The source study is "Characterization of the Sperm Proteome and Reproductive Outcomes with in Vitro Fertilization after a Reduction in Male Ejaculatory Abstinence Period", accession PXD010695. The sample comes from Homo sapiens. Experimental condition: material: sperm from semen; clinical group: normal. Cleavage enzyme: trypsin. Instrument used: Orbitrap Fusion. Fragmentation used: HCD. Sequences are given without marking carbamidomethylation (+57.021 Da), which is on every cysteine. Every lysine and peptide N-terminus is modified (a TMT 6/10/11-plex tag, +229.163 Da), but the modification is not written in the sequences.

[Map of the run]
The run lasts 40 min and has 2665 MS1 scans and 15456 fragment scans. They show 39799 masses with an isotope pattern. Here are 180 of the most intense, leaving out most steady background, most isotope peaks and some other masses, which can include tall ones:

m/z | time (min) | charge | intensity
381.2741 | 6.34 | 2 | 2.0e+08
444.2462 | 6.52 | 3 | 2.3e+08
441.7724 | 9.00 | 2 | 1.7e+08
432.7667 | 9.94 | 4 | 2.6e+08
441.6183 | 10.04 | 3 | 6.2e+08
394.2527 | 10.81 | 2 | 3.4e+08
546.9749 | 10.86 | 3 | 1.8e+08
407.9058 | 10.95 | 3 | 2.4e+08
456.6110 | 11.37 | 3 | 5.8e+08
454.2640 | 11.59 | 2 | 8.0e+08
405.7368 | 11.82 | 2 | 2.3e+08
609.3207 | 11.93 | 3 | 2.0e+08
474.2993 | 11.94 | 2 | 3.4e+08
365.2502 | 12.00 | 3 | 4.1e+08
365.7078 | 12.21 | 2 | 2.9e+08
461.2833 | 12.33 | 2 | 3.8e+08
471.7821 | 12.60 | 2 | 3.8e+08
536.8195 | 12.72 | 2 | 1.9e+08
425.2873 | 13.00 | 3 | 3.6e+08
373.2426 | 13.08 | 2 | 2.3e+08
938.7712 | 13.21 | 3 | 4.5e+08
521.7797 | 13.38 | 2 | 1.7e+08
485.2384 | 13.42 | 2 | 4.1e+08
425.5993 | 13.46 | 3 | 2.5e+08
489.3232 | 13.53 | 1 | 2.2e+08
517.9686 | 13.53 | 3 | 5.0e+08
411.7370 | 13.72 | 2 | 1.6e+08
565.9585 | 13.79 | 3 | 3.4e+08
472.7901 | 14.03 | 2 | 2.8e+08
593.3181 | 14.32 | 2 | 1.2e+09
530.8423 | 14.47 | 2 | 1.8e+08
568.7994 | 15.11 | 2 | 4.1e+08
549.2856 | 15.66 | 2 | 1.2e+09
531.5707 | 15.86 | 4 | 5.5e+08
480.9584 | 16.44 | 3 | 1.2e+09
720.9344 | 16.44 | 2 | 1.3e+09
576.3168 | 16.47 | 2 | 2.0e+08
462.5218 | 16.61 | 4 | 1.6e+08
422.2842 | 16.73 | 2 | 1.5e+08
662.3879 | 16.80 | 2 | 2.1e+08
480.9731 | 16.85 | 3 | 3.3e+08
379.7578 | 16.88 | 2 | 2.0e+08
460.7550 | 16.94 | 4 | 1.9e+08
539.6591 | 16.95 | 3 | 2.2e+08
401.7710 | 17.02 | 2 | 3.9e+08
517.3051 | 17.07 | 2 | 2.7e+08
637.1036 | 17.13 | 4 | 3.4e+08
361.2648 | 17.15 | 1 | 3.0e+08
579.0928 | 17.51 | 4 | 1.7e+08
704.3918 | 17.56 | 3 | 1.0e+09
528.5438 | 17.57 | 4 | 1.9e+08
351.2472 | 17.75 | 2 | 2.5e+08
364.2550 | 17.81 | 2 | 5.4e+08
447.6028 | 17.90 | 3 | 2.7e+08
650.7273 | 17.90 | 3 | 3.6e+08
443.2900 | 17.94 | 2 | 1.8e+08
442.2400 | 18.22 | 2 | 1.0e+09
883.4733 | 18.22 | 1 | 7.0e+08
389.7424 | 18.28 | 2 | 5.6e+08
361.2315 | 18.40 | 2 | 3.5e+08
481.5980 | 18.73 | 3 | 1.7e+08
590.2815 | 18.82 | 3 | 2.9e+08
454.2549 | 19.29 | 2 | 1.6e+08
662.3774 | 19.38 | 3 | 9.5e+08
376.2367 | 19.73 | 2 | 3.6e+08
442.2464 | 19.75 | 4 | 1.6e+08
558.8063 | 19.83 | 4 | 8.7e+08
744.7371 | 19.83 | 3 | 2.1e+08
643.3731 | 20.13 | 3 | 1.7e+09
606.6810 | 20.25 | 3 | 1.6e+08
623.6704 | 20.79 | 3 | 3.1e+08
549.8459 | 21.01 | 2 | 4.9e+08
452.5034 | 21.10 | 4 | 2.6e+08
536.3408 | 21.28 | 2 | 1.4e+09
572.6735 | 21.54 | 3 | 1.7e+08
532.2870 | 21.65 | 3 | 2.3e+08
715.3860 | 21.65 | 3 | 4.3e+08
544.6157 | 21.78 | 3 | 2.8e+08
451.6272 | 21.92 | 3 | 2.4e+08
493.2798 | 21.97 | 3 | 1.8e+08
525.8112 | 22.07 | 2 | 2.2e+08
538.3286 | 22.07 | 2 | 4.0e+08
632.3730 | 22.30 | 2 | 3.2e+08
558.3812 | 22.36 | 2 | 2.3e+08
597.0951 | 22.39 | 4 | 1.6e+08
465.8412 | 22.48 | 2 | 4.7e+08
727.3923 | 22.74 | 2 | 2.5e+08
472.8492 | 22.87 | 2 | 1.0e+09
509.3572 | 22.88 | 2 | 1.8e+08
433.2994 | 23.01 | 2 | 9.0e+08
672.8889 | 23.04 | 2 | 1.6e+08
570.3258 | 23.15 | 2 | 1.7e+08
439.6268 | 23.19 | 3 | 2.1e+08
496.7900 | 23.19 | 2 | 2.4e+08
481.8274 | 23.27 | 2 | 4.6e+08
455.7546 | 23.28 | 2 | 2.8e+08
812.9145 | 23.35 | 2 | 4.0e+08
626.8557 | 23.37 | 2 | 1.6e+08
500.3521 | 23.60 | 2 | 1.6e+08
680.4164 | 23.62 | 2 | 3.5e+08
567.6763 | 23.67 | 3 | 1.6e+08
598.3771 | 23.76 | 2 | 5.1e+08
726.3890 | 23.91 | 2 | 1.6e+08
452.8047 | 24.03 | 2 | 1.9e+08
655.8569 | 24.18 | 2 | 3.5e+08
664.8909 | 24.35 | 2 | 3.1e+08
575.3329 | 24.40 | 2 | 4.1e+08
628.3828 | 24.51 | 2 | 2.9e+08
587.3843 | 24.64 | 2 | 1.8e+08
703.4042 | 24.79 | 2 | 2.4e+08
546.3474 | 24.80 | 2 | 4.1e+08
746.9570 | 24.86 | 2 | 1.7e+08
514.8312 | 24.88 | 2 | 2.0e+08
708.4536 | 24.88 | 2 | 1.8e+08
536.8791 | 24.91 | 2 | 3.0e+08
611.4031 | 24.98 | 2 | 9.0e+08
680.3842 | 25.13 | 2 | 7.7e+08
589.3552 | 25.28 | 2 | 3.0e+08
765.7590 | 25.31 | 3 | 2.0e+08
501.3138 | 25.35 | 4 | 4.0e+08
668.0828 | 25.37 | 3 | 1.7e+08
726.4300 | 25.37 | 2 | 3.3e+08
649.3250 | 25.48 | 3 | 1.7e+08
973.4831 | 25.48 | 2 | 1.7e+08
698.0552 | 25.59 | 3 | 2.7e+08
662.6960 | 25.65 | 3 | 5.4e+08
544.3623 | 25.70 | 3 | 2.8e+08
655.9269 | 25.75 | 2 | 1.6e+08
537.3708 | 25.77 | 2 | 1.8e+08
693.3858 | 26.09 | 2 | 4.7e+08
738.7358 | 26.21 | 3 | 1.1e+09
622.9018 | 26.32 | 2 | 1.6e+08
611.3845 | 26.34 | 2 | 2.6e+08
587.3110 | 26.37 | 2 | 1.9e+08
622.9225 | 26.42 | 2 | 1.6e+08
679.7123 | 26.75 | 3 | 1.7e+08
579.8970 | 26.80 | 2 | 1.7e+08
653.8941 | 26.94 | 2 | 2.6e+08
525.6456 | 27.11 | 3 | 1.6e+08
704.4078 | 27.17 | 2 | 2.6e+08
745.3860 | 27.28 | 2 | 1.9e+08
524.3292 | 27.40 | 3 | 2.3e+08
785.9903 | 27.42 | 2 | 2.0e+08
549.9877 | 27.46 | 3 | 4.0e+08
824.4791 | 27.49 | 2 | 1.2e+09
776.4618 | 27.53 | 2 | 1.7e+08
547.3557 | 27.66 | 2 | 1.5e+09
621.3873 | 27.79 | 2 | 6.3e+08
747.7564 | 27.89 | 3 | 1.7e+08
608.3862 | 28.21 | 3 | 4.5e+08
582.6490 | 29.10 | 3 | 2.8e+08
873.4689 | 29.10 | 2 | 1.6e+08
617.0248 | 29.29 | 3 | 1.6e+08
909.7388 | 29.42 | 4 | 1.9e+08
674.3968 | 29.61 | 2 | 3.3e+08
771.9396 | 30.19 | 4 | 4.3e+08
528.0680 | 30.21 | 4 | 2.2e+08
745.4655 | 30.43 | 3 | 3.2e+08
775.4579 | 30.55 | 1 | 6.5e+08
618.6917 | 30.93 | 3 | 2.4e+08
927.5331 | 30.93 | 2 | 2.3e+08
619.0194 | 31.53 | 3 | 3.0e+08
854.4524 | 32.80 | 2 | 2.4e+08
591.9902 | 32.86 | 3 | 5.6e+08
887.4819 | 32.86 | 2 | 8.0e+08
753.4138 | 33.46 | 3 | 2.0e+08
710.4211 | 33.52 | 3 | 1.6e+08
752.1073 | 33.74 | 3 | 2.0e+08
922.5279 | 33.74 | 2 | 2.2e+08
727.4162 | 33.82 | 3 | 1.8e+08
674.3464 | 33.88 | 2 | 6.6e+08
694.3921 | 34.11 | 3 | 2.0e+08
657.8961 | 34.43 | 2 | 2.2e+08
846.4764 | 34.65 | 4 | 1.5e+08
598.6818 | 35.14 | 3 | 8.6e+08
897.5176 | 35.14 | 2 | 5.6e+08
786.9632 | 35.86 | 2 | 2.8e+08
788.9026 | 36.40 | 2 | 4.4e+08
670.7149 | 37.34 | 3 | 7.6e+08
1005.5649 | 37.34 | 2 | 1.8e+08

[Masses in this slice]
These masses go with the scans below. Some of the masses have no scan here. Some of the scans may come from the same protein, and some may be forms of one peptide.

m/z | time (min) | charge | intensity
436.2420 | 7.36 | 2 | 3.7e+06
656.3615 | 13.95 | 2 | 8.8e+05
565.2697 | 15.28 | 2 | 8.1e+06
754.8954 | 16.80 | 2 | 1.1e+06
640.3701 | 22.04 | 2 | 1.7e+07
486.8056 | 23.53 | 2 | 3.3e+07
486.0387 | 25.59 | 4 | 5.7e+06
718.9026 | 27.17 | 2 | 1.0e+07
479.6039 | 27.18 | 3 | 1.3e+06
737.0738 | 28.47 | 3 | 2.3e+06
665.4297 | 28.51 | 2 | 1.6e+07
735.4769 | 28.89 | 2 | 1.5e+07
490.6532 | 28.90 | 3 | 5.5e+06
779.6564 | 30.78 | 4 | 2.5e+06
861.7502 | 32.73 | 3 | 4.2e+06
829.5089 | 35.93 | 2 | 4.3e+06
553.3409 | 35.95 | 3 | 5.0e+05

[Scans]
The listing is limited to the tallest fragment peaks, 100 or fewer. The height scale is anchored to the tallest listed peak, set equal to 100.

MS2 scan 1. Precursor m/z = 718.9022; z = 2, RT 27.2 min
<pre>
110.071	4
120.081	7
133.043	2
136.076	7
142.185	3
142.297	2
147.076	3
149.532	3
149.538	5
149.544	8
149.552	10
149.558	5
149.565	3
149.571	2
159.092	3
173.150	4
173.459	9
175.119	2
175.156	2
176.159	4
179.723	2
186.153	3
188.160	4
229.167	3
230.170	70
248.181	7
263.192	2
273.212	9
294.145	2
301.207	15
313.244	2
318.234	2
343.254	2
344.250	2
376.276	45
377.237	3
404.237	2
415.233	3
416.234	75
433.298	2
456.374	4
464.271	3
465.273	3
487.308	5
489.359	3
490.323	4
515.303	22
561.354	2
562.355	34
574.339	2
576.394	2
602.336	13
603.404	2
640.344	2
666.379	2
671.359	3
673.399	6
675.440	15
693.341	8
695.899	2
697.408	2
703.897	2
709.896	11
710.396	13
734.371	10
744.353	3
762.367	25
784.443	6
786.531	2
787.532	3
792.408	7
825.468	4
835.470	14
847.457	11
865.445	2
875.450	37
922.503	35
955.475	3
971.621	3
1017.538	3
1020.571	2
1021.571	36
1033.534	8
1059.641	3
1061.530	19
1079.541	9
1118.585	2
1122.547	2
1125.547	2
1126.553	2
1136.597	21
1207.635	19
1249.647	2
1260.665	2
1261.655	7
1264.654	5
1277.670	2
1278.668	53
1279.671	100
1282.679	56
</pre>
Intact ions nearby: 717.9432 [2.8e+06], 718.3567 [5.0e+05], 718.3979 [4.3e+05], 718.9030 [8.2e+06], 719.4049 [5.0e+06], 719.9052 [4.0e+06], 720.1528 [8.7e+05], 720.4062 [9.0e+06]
Ions assigned: 133.043 is C(cam) immonium | 159.092 is W immonium | 230.170 is intact tag | 273.212 is a1 | 301.207 is b1 | 376.276 is y1 | 416.234 is b2 | 487.308 is a3 | 515.303 is b3 | 562.355 is y2 | 574.339 is a4 | 602.336 is b4 | 675.440 is y3 | 709.896 is precursor-H2O^2 | 710.396 is precursor-NH3^2 | 734.371 is a5 | 744.353 is b5-H2O | 762.367 is b5 | 835.470 is y4 | 847.457 is a6 | 875.450 is b6 | 922.503 is y5 | 1021.571 is y6 | 1033.534 is a7 | 1061.530 is b7 | 1118.585 is y7-H2O | 1136.597 is y7
Matches:
#1 ADVSCLWK (firm)
Source protein: Superkiller complex protein 3 (SKIC3, Q6PGP7)

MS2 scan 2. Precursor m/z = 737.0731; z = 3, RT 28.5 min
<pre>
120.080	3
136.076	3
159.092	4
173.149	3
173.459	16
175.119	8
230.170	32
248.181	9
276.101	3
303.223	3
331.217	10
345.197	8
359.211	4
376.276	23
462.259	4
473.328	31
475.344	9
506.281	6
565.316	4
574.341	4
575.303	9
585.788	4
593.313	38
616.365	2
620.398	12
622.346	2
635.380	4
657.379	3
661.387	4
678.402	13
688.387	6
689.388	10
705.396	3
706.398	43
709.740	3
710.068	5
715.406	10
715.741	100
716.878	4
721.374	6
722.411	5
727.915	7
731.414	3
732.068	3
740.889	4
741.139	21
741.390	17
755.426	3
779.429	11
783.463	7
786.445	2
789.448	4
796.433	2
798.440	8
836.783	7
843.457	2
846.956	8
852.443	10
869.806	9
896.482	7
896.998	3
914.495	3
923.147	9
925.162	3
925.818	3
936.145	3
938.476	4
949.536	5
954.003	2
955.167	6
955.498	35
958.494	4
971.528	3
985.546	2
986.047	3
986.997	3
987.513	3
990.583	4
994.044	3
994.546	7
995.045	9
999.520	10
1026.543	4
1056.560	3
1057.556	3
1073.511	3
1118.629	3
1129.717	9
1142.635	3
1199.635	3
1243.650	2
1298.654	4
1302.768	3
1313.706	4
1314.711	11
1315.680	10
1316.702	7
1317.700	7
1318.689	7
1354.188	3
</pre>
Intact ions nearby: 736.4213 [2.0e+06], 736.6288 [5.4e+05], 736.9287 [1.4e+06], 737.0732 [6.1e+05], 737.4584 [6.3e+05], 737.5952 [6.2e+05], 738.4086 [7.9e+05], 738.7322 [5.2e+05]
Ions assigned: 159.092 is W immonium | 175.119 is y1 | 230.170 is intact tag | 303.223 is a1 | 331.217 is b1 | 574.341 is b4 | 616.365 is y8^2 | 657.379 is b5-CH4SO | 715.741 is precursor-CH4SO^3 | 721.374 is b5 | 843.457 is b6-CH4SO | 914.495 is b7-CH4SO | 990.583 is y6 | 1118.629 is y7 | 1302.768 is y9
Matches:
#1 TTAAM(+15.99)WALQTVEKER (good)
Source protein: Transmembrane protein 205 (TMEM205, Q6UW68)
Likely co-fragmented peptide: TMNIYFPK (2+, m/z 736.42): 376.276 is y1 | 462.259 is b2 | 473.328 is y2 | 620.398 is y3 | 689.388 is b4 | 783.463 is y4 | 852.443 is b5 | 999.520 is b6

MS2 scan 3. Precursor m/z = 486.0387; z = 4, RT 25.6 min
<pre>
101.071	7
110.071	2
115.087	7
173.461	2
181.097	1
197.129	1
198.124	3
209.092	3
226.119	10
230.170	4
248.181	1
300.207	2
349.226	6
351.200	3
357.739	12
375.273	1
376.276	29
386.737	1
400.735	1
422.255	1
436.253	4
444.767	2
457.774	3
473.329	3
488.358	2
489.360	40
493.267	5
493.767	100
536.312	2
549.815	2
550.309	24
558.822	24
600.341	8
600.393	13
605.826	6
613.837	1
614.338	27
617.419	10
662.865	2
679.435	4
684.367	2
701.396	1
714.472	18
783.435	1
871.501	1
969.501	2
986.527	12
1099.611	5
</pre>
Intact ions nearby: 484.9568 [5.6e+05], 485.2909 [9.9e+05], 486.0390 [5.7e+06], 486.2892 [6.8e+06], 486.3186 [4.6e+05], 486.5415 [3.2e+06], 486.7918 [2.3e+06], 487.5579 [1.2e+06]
Ions assigned: 101.071 is Q immonium | 198.124 is int QP-CO | 226.119 is int QP | 230.170 is intact tag | 349.226 is y4-NH3^2 | 351.200 is b3^2 | 357.739 is y4^2 | 376.276 is y1 | 400.735 is b4^2 | 436.253 is b5^2 | 489.360 is y2 | 493.767 is b6^2 | 550.309 is b7^2 | 600.393 is y3-NH3 | 605.826 is b8-NH3^2 | 614.338 is b8^2 | 617.419 is y3 | 662.865 is b9^2 | 684.367 is b3-NH3 | 701.396 is b3 | 714.472 is y4 | 783.435 is b11^2 | 871.501 is b5 | 969.501 is b6-NH3 | 986.527 is b6 | 1099.611 is b7
Matches:
#1 RWEVADLQPQLK (firm)
Source protein: Cytochrome b-c1 complex subunit 2, mitochondrial (UQCRC2, P22695)

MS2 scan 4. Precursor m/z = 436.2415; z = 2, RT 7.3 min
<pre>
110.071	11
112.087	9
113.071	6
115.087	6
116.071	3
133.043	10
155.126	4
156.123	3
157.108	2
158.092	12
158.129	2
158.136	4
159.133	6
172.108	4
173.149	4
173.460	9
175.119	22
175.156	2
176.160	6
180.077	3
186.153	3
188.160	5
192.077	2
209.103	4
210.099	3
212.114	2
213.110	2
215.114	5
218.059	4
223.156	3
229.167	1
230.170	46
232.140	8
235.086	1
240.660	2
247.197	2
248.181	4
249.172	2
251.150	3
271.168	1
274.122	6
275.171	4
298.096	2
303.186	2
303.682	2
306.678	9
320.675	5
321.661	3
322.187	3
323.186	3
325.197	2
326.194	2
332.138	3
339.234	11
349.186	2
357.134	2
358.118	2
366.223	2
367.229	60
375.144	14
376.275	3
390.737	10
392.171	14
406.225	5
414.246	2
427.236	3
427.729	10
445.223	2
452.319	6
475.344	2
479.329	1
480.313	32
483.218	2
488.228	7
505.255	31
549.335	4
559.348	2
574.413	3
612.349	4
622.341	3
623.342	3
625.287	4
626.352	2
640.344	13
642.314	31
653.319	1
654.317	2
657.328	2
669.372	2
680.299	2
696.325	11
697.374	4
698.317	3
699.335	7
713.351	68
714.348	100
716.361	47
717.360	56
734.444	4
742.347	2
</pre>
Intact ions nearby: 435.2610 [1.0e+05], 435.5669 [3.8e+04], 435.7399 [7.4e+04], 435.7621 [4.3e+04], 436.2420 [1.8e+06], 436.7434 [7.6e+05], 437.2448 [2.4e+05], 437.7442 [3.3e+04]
Ions assigned: no ion series assigned
Matches: none found

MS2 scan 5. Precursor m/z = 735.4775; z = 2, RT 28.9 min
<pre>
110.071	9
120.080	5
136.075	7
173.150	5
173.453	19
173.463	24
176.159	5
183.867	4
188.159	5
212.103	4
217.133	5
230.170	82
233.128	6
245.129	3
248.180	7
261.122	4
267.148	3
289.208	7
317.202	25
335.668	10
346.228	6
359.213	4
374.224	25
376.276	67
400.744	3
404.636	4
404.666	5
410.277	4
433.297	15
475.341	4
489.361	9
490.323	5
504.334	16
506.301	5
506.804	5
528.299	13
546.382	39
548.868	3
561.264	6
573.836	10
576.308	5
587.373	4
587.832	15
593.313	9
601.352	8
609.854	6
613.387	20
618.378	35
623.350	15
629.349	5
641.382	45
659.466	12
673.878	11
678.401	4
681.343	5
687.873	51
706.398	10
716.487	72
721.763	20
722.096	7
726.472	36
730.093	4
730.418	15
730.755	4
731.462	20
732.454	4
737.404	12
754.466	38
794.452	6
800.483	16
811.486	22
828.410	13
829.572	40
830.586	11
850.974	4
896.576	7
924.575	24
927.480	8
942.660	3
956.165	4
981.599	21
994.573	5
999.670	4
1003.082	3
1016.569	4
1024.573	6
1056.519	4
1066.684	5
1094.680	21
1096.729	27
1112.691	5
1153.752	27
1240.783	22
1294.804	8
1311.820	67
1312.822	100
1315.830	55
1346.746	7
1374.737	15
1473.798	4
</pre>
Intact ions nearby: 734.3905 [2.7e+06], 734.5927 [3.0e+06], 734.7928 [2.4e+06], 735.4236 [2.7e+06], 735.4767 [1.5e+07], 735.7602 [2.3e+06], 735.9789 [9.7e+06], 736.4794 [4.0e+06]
Ions assigned: 212.103 is int GPG | 230.170 is intact tag | 289.208 is a1 | 317.202 is b1 | 346.228 is a2 | 374.224 is b2 | 376.276 is y1 | 489.361 is y2 | 528.299 is b4 | 546.382 is y3 | 548.868 is y9^2 | 613.387 is a5 | 641.382 is b5 | 659.466 is y4 | 716.487 is y5 | 726.472 is precursor-H2O^2 | 754.466 is b6 | 811.486 is b7 | 829.572 is y6 | 896.576 is a8 | 924.575 is b8 | 942.660 is y7 | 981.599 is b9 | 999.670 is y8 | 1066.684 is a10 | 1094.680 is b10 | 1096.729 is y9 | 1153.752 is y10
Matches:
#1 SGPGLIGLGIK (firm)
Source protein: Superkiller complex protein 3 (SKIC3, Q6PGP7)

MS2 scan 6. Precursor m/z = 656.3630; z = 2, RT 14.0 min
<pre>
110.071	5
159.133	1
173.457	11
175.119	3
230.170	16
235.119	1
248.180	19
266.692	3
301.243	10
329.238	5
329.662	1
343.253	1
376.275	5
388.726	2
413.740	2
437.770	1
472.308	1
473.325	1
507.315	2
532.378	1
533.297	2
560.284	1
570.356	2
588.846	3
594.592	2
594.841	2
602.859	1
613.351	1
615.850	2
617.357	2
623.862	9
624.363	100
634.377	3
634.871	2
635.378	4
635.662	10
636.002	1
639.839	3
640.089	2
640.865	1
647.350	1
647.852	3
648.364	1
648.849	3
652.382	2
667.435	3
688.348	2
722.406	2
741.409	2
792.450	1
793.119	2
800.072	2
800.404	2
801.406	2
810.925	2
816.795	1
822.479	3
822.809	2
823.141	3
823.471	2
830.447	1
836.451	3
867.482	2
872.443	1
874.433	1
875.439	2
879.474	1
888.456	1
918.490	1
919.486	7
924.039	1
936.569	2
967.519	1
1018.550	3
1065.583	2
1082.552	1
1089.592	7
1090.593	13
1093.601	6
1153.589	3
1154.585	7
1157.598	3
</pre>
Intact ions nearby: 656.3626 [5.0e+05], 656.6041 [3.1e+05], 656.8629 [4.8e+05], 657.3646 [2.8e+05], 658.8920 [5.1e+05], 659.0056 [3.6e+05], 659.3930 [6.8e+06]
Ions assigned: 230.170 is intact tag | 301.243 is a1 | 329.238 is b1 | 376.275 is y1 | 507.315 is y2 | 613.351 is b4-CH4SO | 624.363 is precursor-CH4SO^2 | 635.378 is y3 | 647.350 is precursor-H2O^2 | 647.852 is precursor-NH3^2 | 722.406 is y4 | 741.409 is b5-CH4SO | 836.451 is y5 | 872.443 is b6-CH4SO | 919.486 is y6-CH4SO
Matches:
#1 VM(+15.99)NSQMK (good)
Source protein: Charged multivesicular body protein 2b (CHMP2B, Q9UQN3)

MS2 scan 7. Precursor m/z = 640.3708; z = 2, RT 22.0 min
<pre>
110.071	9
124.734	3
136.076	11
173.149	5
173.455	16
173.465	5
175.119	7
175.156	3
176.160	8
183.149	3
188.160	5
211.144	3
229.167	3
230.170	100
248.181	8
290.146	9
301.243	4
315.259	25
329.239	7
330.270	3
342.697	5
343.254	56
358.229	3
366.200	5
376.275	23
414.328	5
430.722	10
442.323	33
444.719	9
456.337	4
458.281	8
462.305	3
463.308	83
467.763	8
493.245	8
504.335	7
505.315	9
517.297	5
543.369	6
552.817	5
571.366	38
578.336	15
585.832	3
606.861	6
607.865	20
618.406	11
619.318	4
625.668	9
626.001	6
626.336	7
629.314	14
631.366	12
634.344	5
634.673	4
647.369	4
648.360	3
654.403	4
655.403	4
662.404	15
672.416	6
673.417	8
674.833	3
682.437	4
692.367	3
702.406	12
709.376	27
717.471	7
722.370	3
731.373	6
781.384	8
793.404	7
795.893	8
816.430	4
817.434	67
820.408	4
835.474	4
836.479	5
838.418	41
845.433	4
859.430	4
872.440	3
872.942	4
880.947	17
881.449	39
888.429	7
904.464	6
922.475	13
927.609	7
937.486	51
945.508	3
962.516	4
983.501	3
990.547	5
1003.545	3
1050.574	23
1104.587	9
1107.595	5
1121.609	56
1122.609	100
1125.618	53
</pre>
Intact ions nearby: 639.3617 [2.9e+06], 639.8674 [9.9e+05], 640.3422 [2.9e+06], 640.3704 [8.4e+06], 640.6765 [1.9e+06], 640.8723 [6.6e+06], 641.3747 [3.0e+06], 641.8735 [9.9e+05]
Ions assigned: 230.170 is intact tag | 315.259 is a1 | 343.254 is b1 | 376.275 is y1 | 414.328 is a2 | 442.323 is b2 | 463.308 is y2 | 543.369 is a3 | 571.366 is b3 | 578.336 is y3 | 631.366 is precursor-H2O^2 | 702.406 is b4 | 709.376 is y4 | 817.434 is b5 | 820.408 is y5-H2O | 838.418 is y5 | 904.464 is b6 | 937.486 is y6
Matches:
#1 LVEMDSK (firm)
Source protein: Superkiller complex protein 3 (SKIC3, Q6PGP7)

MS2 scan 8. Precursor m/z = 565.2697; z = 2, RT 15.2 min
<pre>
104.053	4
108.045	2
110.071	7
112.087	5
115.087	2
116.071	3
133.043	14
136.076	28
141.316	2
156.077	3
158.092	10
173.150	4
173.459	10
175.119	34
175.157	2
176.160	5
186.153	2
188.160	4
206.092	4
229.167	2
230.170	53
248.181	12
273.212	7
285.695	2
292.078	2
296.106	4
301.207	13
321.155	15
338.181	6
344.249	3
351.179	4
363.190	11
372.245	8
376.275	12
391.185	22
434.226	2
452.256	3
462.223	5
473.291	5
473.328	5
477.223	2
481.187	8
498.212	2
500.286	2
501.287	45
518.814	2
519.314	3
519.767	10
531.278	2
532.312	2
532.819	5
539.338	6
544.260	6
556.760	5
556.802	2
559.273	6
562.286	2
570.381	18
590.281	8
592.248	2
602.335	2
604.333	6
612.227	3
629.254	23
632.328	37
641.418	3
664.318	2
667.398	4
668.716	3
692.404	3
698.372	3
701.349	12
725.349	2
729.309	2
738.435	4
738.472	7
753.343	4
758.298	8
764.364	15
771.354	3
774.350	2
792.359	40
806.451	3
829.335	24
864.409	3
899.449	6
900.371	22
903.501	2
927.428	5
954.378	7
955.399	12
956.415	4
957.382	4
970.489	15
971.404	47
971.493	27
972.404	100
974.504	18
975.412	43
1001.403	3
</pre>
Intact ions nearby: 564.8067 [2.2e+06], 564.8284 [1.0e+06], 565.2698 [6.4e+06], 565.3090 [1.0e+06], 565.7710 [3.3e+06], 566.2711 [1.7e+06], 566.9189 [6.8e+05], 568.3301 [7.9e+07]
Ions assigned: 104.053 is M immonium | 112.087 is R-NH3 immonium | 133.043 is C(cam) immonium | 136.076 is Y immonium | 158.092 is y1-NH3 | 175.119 is y1 | 230.170 is intact tag | 273.212 is a1 | 301.207 is b1 | 321.155 is y2-NH3 | 338.181 is y2 | 344.249 is a2 | 372.245 is b2 | 473.291 is a3 | 481.187 is y3-NH3 | 498.212 is y3 | 501.287 is b3 | 556.760 is precursor-NH3^2 | 604.333 is a4 | 612.227 is y4-NH3 | 629.254 is y4 | 632.328 is b4 | 758.298 is y5 | 764.364 is a5 | 774.350 is b5-H2O | 792.359 is b5 | 829.335 is y6
Matches:
#1 AAEMCYR (firm)
Source protein: Superkiller complex protein 3 (SKIC3, Q6PGP7)

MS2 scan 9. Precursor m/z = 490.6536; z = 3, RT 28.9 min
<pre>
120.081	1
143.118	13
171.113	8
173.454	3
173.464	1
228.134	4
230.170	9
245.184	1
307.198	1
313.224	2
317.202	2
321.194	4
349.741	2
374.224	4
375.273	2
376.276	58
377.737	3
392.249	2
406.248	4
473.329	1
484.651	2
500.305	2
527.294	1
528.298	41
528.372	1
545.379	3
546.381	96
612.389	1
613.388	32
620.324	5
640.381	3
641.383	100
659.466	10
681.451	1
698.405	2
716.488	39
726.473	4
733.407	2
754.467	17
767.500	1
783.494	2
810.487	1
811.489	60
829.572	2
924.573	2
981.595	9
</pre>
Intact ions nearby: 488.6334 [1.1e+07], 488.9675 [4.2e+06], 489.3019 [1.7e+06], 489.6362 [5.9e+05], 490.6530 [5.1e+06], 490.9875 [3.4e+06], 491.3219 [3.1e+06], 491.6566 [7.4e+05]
Same neutral mass as scan 5, in a different charge state and at about the same time. The peaks in common include scan 5's b7, b8, b9, y1, y3, y4, y5 and y6.
Ions assigned: 143.118 is int GL-CO | 171.113 is int GL | 228.134 is int GLG | 230.170 is intact tag | 245.184 is y2^2 | 317.202 is b1 | 374.224 is b2 | 376.276 is y1 | 484.651 is precursor-H2O^3 | 500.305 is a4 | 528.298 is b4 | 528.372 is y3-H2O | 546.381 is y3 | 613.388 is a5 | 641.383 is b5 | 659.466 is y4 | 716.488 is y5 | 726.473 is a6 | 754.467 is b6 | 783.494 is a7 | 811.489 is b7 | 829.572 is y6 | 924.573 is b8 | 981.595 is b9
Matches:
#1 SGPGLIGLGIK (firm)
Source protein: Superkiller complex protein 3 (SKIC3, Q6PGP7)

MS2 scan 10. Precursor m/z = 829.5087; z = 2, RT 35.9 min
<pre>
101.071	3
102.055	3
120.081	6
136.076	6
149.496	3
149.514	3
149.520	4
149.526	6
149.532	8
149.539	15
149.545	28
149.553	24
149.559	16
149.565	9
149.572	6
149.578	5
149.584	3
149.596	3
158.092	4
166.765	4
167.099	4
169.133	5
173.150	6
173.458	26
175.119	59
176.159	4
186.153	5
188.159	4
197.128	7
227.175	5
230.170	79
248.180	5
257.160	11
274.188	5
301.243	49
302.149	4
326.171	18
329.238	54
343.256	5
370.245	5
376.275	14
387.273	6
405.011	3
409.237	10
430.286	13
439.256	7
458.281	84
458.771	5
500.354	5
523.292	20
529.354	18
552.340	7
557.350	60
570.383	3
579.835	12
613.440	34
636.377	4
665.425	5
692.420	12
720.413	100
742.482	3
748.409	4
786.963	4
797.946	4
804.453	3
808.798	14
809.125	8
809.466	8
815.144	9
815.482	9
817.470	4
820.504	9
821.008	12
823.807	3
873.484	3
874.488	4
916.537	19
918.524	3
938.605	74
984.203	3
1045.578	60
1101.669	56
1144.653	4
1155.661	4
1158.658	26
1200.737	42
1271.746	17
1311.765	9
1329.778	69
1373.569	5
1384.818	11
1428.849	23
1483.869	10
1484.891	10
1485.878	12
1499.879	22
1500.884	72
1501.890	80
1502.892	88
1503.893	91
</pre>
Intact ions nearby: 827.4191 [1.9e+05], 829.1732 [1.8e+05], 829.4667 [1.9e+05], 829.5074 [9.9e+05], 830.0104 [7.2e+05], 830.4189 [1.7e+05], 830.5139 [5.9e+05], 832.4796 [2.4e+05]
Ions assigned: 102.055 is E immonium | 136.076 is Y immonium | 158.092 is y1-NH3 | 169.133 is int PV-CO | 175.119 is y1 | 197.128 is int PV | 227.175 is int LL | 230.170 is intact tag | 257.160 is y2-NH3 | 274.188 is y2 | 301.243 is a1 | 326.171 is int PVE | 329.238 is b1 | 370.245 is y3-NH3 | 387.273 is y3 | 430.286 is a2 | 439.256 is int PVEL | 458.281 is b2 | 500.354 is y4 | 529.354 is a3 | 552.340 is int PVELL | 557.350 is b3 | 613.440 is y5 | 665.425 is int PVELLL | 692.420 is a4 | 720.413 is b4 | 742.482 is y6 | 817.470 is b5 | 820.504 is precursor-H2O^2 | 821.008 is precursor-H2O^2 M+1 | 916.537 is b6 | 938.605 is y8 | 1045.578 is b7 | 1101.669 is y9 | 1158.658 is b8 | 1200.737 is y10 | 1271.746 is b9 | 1311.765 is y11-H2O | 1329.778 is y11 | 1384.818 is b10
Matches:
#1 VEVYPVELLLVR (firm)
Source protein: Ubiquitin carboxyl-terminal hydrolase 11 (USP11, P51784)

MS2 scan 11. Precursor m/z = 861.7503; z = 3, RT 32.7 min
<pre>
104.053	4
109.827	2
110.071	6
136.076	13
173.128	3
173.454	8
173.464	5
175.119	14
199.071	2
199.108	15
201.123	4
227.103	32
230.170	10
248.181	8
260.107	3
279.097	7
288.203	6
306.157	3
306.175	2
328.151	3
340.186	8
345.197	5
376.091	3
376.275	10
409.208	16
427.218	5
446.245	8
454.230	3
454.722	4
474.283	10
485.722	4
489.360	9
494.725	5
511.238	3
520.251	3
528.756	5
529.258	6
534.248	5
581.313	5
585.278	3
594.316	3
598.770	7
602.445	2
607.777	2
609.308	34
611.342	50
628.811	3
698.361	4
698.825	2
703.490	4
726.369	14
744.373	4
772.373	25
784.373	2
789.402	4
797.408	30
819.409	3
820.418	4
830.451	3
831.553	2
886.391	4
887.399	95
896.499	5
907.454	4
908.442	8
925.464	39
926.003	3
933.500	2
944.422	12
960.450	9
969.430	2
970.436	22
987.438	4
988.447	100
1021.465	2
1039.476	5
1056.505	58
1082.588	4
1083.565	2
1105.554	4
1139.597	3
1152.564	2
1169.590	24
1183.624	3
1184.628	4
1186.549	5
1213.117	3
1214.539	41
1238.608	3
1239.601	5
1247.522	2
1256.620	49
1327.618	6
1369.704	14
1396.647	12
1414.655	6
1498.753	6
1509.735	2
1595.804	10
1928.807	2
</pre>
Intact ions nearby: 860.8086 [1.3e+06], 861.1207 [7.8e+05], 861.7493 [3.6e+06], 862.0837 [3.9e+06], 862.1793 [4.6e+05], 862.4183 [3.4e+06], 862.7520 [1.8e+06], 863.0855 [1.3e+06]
Ions assigned: 104.053 is M immonium | 110.071 is H immonium | 136.076 is Y immonium | 173.128 is int LS-CO | 175.119 is y1 | 199.108 is int TP | 201.123 is int LS | 227.103 is int PE | 230.170 is intact tag | 260.107 is int MQ | 279.097 is int YD | 288.203 is y2 | 306.175 is y4^2 | 328.151 is int TPE | 340.186 is int PEL | 345.197 is b1 | 427.218 is int PELS | 446.245 is b2 | 454.230 is y7-H2O^2 | 454.722 is y7-NH3^2 | 474.283 is y3 | 528.756 is y8^2 | 529.258 is y8^2 M+1 | 581.313 is a3 | 594.316 is y4-NH3 | 609.308 is b3 | 611.342 is y4 | 628.811 is y10^2 | 726.369 is y5 | 744.373 is a4 | 772.373 is b4 | 789.402 is y13-H2O^2 | 797.408 is y6 | 887.399 is b5 | 907.454 is y7-H2O | 908.442 is y7-NH3 | 925.464 is y7 | 960.450 is a6 | 970.436 is b6-H2O | 988.447 is b6 | 1039.476 is y8-NH3 | 1056.505 is y8 | 1152.564 is y9-NH3 | 1169.590 is y9 | 1186.549 is a8 | 1214.539 is b8 | 1238.608 is y10-H2O | 1239.601 is y10-NH3 | 1256.620 is y10 | 1327.618 is b9 | 1369.704 is y11 | 1396.647 is b10-H2O | 1414.655 is b10 | 1498.753 is y12 | 1509.735 is b11-H2O | 1595.804 is y13
Matches:
#1 DTYYDTPELSLMQADHWLR (firm)
Source protein: Thiamine-triphosphatase (THTPA, Q9BU02)

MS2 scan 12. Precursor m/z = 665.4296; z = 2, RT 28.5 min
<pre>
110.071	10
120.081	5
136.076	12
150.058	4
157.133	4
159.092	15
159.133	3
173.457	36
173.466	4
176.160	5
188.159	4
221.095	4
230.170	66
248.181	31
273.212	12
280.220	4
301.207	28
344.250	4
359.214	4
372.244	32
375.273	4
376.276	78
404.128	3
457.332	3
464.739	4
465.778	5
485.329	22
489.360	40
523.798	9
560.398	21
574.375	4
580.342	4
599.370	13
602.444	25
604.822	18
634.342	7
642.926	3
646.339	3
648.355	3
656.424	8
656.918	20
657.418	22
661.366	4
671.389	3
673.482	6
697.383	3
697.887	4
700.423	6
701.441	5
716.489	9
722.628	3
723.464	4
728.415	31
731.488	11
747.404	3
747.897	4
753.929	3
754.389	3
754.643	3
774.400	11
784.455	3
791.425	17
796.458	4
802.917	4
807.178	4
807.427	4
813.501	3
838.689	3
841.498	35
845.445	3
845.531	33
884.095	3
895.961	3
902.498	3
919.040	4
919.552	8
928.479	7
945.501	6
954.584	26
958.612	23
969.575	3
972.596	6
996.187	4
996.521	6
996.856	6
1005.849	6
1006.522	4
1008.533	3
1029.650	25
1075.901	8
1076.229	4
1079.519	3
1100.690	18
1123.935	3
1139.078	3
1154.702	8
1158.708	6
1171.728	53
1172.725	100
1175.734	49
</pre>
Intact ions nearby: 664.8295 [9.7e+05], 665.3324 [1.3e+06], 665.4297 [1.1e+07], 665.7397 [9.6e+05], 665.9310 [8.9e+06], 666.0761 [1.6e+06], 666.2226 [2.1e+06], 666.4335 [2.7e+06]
Ions assigned: 230.170 is intact tag | 273.212 is a1 | 301.207 is b1 | 344.250 is a2 | 372.244 is b2 | 376.276 is y1 | 457.332 is a3 | 485.329 is b3 | 489.360 is y2 | 599.370 is b4 | 602.444 is y3 | 656.424 is precursor-H2O^2 | 656.918 is precursor-NH3^2 | 657.418 is precursor-NH3^2 M+1 | 700.423 is a5 | 728.415 is b5 | 731.488 is y4 | 813.501 is a6 | 841.498 is b6 | 845.531 is y5 | 954.584 is b7 | 958.612 is y6 | 1029.650 is y7
Matches:
#1 AALNELLK (firm)
Source protein: Superkiller complex protein 3 (SKIC3, Q6PGP7)

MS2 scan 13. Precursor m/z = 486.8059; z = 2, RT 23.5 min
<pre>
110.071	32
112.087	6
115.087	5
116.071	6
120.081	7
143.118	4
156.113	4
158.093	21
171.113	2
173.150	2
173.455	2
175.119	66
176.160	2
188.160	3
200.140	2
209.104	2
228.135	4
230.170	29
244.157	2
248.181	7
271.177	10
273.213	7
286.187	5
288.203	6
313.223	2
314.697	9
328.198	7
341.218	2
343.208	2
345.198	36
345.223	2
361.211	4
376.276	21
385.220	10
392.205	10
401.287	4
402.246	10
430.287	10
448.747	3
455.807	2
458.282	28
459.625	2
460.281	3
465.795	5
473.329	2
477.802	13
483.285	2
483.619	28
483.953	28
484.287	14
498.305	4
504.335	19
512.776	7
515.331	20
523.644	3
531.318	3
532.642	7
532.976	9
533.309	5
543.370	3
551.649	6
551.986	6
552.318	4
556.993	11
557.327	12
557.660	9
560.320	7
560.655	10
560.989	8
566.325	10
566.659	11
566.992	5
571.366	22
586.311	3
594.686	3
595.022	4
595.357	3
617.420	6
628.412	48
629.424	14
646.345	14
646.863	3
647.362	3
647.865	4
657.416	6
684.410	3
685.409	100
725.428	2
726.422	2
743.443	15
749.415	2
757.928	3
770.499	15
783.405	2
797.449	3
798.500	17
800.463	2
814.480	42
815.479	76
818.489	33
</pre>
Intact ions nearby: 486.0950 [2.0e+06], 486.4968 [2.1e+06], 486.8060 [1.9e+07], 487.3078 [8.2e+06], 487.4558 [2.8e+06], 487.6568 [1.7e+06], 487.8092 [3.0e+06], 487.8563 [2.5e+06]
Ions assigned: 112.087 is R-NH3 immonium | 158.093 is y1-NH3 | 175.119 is y1 | 228.135 is int LGG | 230.170 is intact tag | 271.177 is y2-NH3 | 288.203 is y2 | 328.198 is y3-NH3 | 341.218 is int ILGG | 345.198 is b1 | 345.223 is y3 | 385.220 is y4-NH3 | 402.246 is y4 | 430.287 is a2 | 458.282 is b2 | 477.802 is precursor-H2O^2 | 498.305 is y5-NH3 | 515.331 is y5 | 543.370 is a3 | 571.366 is b3 | 628.412 is y6 | 657.416 is a5 | 685.409 is b5 | 770.499 is a6 | 798.500 is b6
Matches:
#1 DILGGLR (tentative)
#2 DILGGIR (speculative)
Source protein: GMP reductase 2 (GMPR2, Q9P2T1) (or a close relative)

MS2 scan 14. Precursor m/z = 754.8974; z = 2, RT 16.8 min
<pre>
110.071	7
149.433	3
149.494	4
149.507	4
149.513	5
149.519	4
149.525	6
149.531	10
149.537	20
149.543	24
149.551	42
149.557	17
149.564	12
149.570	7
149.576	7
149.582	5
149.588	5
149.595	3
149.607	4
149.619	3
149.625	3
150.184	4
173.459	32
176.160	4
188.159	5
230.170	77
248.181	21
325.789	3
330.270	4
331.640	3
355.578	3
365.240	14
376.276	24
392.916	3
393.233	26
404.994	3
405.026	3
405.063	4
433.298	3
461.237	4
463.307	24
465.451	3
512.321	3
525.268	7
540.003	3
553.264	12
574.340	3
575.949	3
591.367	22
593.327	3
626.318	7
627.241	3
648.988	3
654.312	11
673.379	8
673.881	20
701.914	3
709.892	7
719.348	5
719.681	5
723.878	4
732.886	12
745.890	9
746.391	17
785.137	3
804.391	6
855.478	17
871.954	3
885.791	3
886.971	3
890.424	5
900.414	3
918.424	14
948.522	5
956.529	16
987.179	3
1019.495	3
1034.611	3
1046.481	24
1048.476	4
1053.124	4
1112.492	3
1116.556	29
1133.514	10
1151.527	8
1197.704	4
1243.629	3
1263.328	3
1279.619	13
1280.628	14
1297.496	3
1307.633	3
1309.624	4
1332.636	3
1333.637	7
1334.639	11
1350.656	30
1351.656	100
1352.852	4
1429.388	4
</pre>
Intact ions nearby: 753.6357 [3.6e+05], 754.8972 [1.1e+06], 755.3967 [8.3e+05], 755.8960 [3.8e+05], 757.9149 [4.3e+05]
Ions assigned: 230.170 is intact tag | 365.240 is a1 | 376.276 is y1 | 393.233 is b1 | 463.307 is y2 | 525.268 is a2 | 553.264 is b2 | 574.340 is y3-NH3 | 591.367 is y3 | 626.318 is a3 | 654.312 is b3 | 745.890 is precursor-H2O^2 | 855.478 is y5 | 890.424 is a5 | 900.414 is b5-H2O | 918.424 is b5 | 956.529 is y6 | 1046.481 is b6 | 1116.556 is y7 | 1133.514 is b7
Matches:
#1 YCTTYQSK (firm)
Source protein: Calcium-transporting ATPase type 2C member 1 (ATP2C1, P98194)

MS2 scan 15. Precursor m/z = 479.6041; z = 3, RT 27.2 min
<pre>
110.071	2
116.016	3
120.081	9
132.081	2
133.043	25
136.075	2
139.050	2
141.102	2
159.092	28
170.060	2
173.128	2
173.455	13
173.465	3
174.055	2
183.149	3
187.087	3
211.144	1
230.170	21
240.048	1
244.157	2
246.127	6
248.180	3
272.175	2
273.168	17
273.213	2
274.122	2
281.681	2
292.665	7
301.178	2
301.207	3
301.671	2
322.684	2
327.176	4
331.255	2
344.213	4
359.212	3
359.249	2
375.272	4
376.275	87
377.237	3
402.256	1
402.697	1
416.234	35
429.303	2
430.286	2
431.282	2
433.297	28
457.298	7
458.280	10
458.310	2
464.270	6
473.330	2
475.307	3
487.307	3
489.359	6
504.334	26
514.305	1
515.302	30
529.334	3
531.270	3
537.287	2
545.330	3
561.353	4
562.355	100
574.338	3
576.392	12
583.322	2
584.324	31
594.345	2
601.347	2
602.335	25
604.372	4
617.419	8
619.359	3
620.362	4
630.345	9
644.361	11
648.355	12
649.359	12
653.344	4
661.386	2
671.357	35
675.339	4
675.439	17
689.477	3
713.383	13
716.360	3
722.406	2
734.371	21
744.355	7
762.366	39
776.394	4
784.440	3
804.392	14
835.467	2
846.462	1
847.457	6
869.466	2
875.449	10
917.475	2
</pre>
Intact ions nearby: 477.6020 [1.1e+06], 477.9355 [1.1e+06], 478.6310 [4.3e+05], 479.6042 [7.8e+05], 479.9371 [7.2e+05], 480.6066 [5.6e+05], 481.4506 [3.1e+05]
The same neutral mass as scan 1, at another charge and at about the same time. Shared peaks include that scan's b3, b4, b5, b6, y1, y2, y3 and y4.
Ions assigned: 133.043 is C(cam) immonium | 159.092 is W immonium | 230.170 is intact tag | 246.127 is int CL-CO | 273.168 is y2-NH3^2 | 273.213 is a1 | 274.122 is int CL | 281.681 is y2^2 | 301.207 is b1 | 359.249 is y1-NH3 | 376.275 is y1 | 416.234 is b2 | 487.307 is a3 | 515.302 is b3 | 545.330 is y2-NH3 | 562.355 is y2 | 574.338 is a4 | 584.324 is b4-H2O | 602.335 is b4 | 675.439 is y3 | 734.371 is a5 | 744.355 is b5-H2O | 762.366 is b5 | 835.467 is y4 | 847.457 is a6 | 875.449 is b6
Matches:
#1 ADVSCLWK (firm)
Source protein: Superkiller complex protein 3 (SKIC3, Q6PGP7)

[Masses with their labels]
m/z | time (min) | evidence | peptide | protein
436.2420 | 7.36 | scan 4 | no label | -
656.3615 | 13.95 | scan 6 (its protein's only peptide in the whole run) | VM(+15.99)NSQMK | CHMP2B (rests on one peptide)
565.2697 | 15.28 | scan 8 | AAEMCYR | SKIC3
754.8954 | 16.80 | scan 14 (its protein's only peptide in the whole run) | YCTTYQSK | ATP2C1 (rests on one peptide)
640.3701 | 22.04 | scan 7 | LVEMDSK | SKIC3
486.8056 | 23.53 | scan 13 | DILGGLR (I or L uncertain) | GMPR2 (or a close relative)
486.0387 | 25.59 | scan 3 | RWEVADLQPQLK | UQCRC2
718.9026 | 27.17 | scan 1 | ADVSCLWK | SKIC3
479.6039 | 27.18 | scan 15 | ADVSCLWK | SKIC3
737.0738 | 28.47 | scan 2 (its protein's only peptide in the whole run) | TTAAM(+15.99)WALQTVEKER | TMEM205 (rests on one peptide)
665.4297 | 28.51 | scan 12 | AALNELLK | SKIC3
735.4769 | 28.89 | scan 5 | SGPGLIGLGIK | SKIC3
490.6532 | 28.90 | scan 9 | SGPGLIGLGIK | SKIC3
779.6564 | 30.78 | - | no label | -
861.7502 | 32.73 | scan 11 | DTYYDTPELSLMQADHWLR | THTPA
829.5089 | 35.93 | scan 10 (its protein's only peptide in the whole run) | VEVYPVELLLVR | USP11 (rests on one peptide)
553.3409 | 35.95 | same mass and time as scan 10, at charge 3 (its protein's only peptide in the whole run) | VEVYPVELLLVR | USP11 (rests on one peptide)

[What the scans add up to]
- Scans 1, 5, 7, 8, 9, 12 and 15: 5 peptides of Superkiller complex protein 3 (SKIC3, Q6PGP7). These scans cover residues 264-281, 711-718, 1143-1150 and 1418-1424 of its 1564 residues.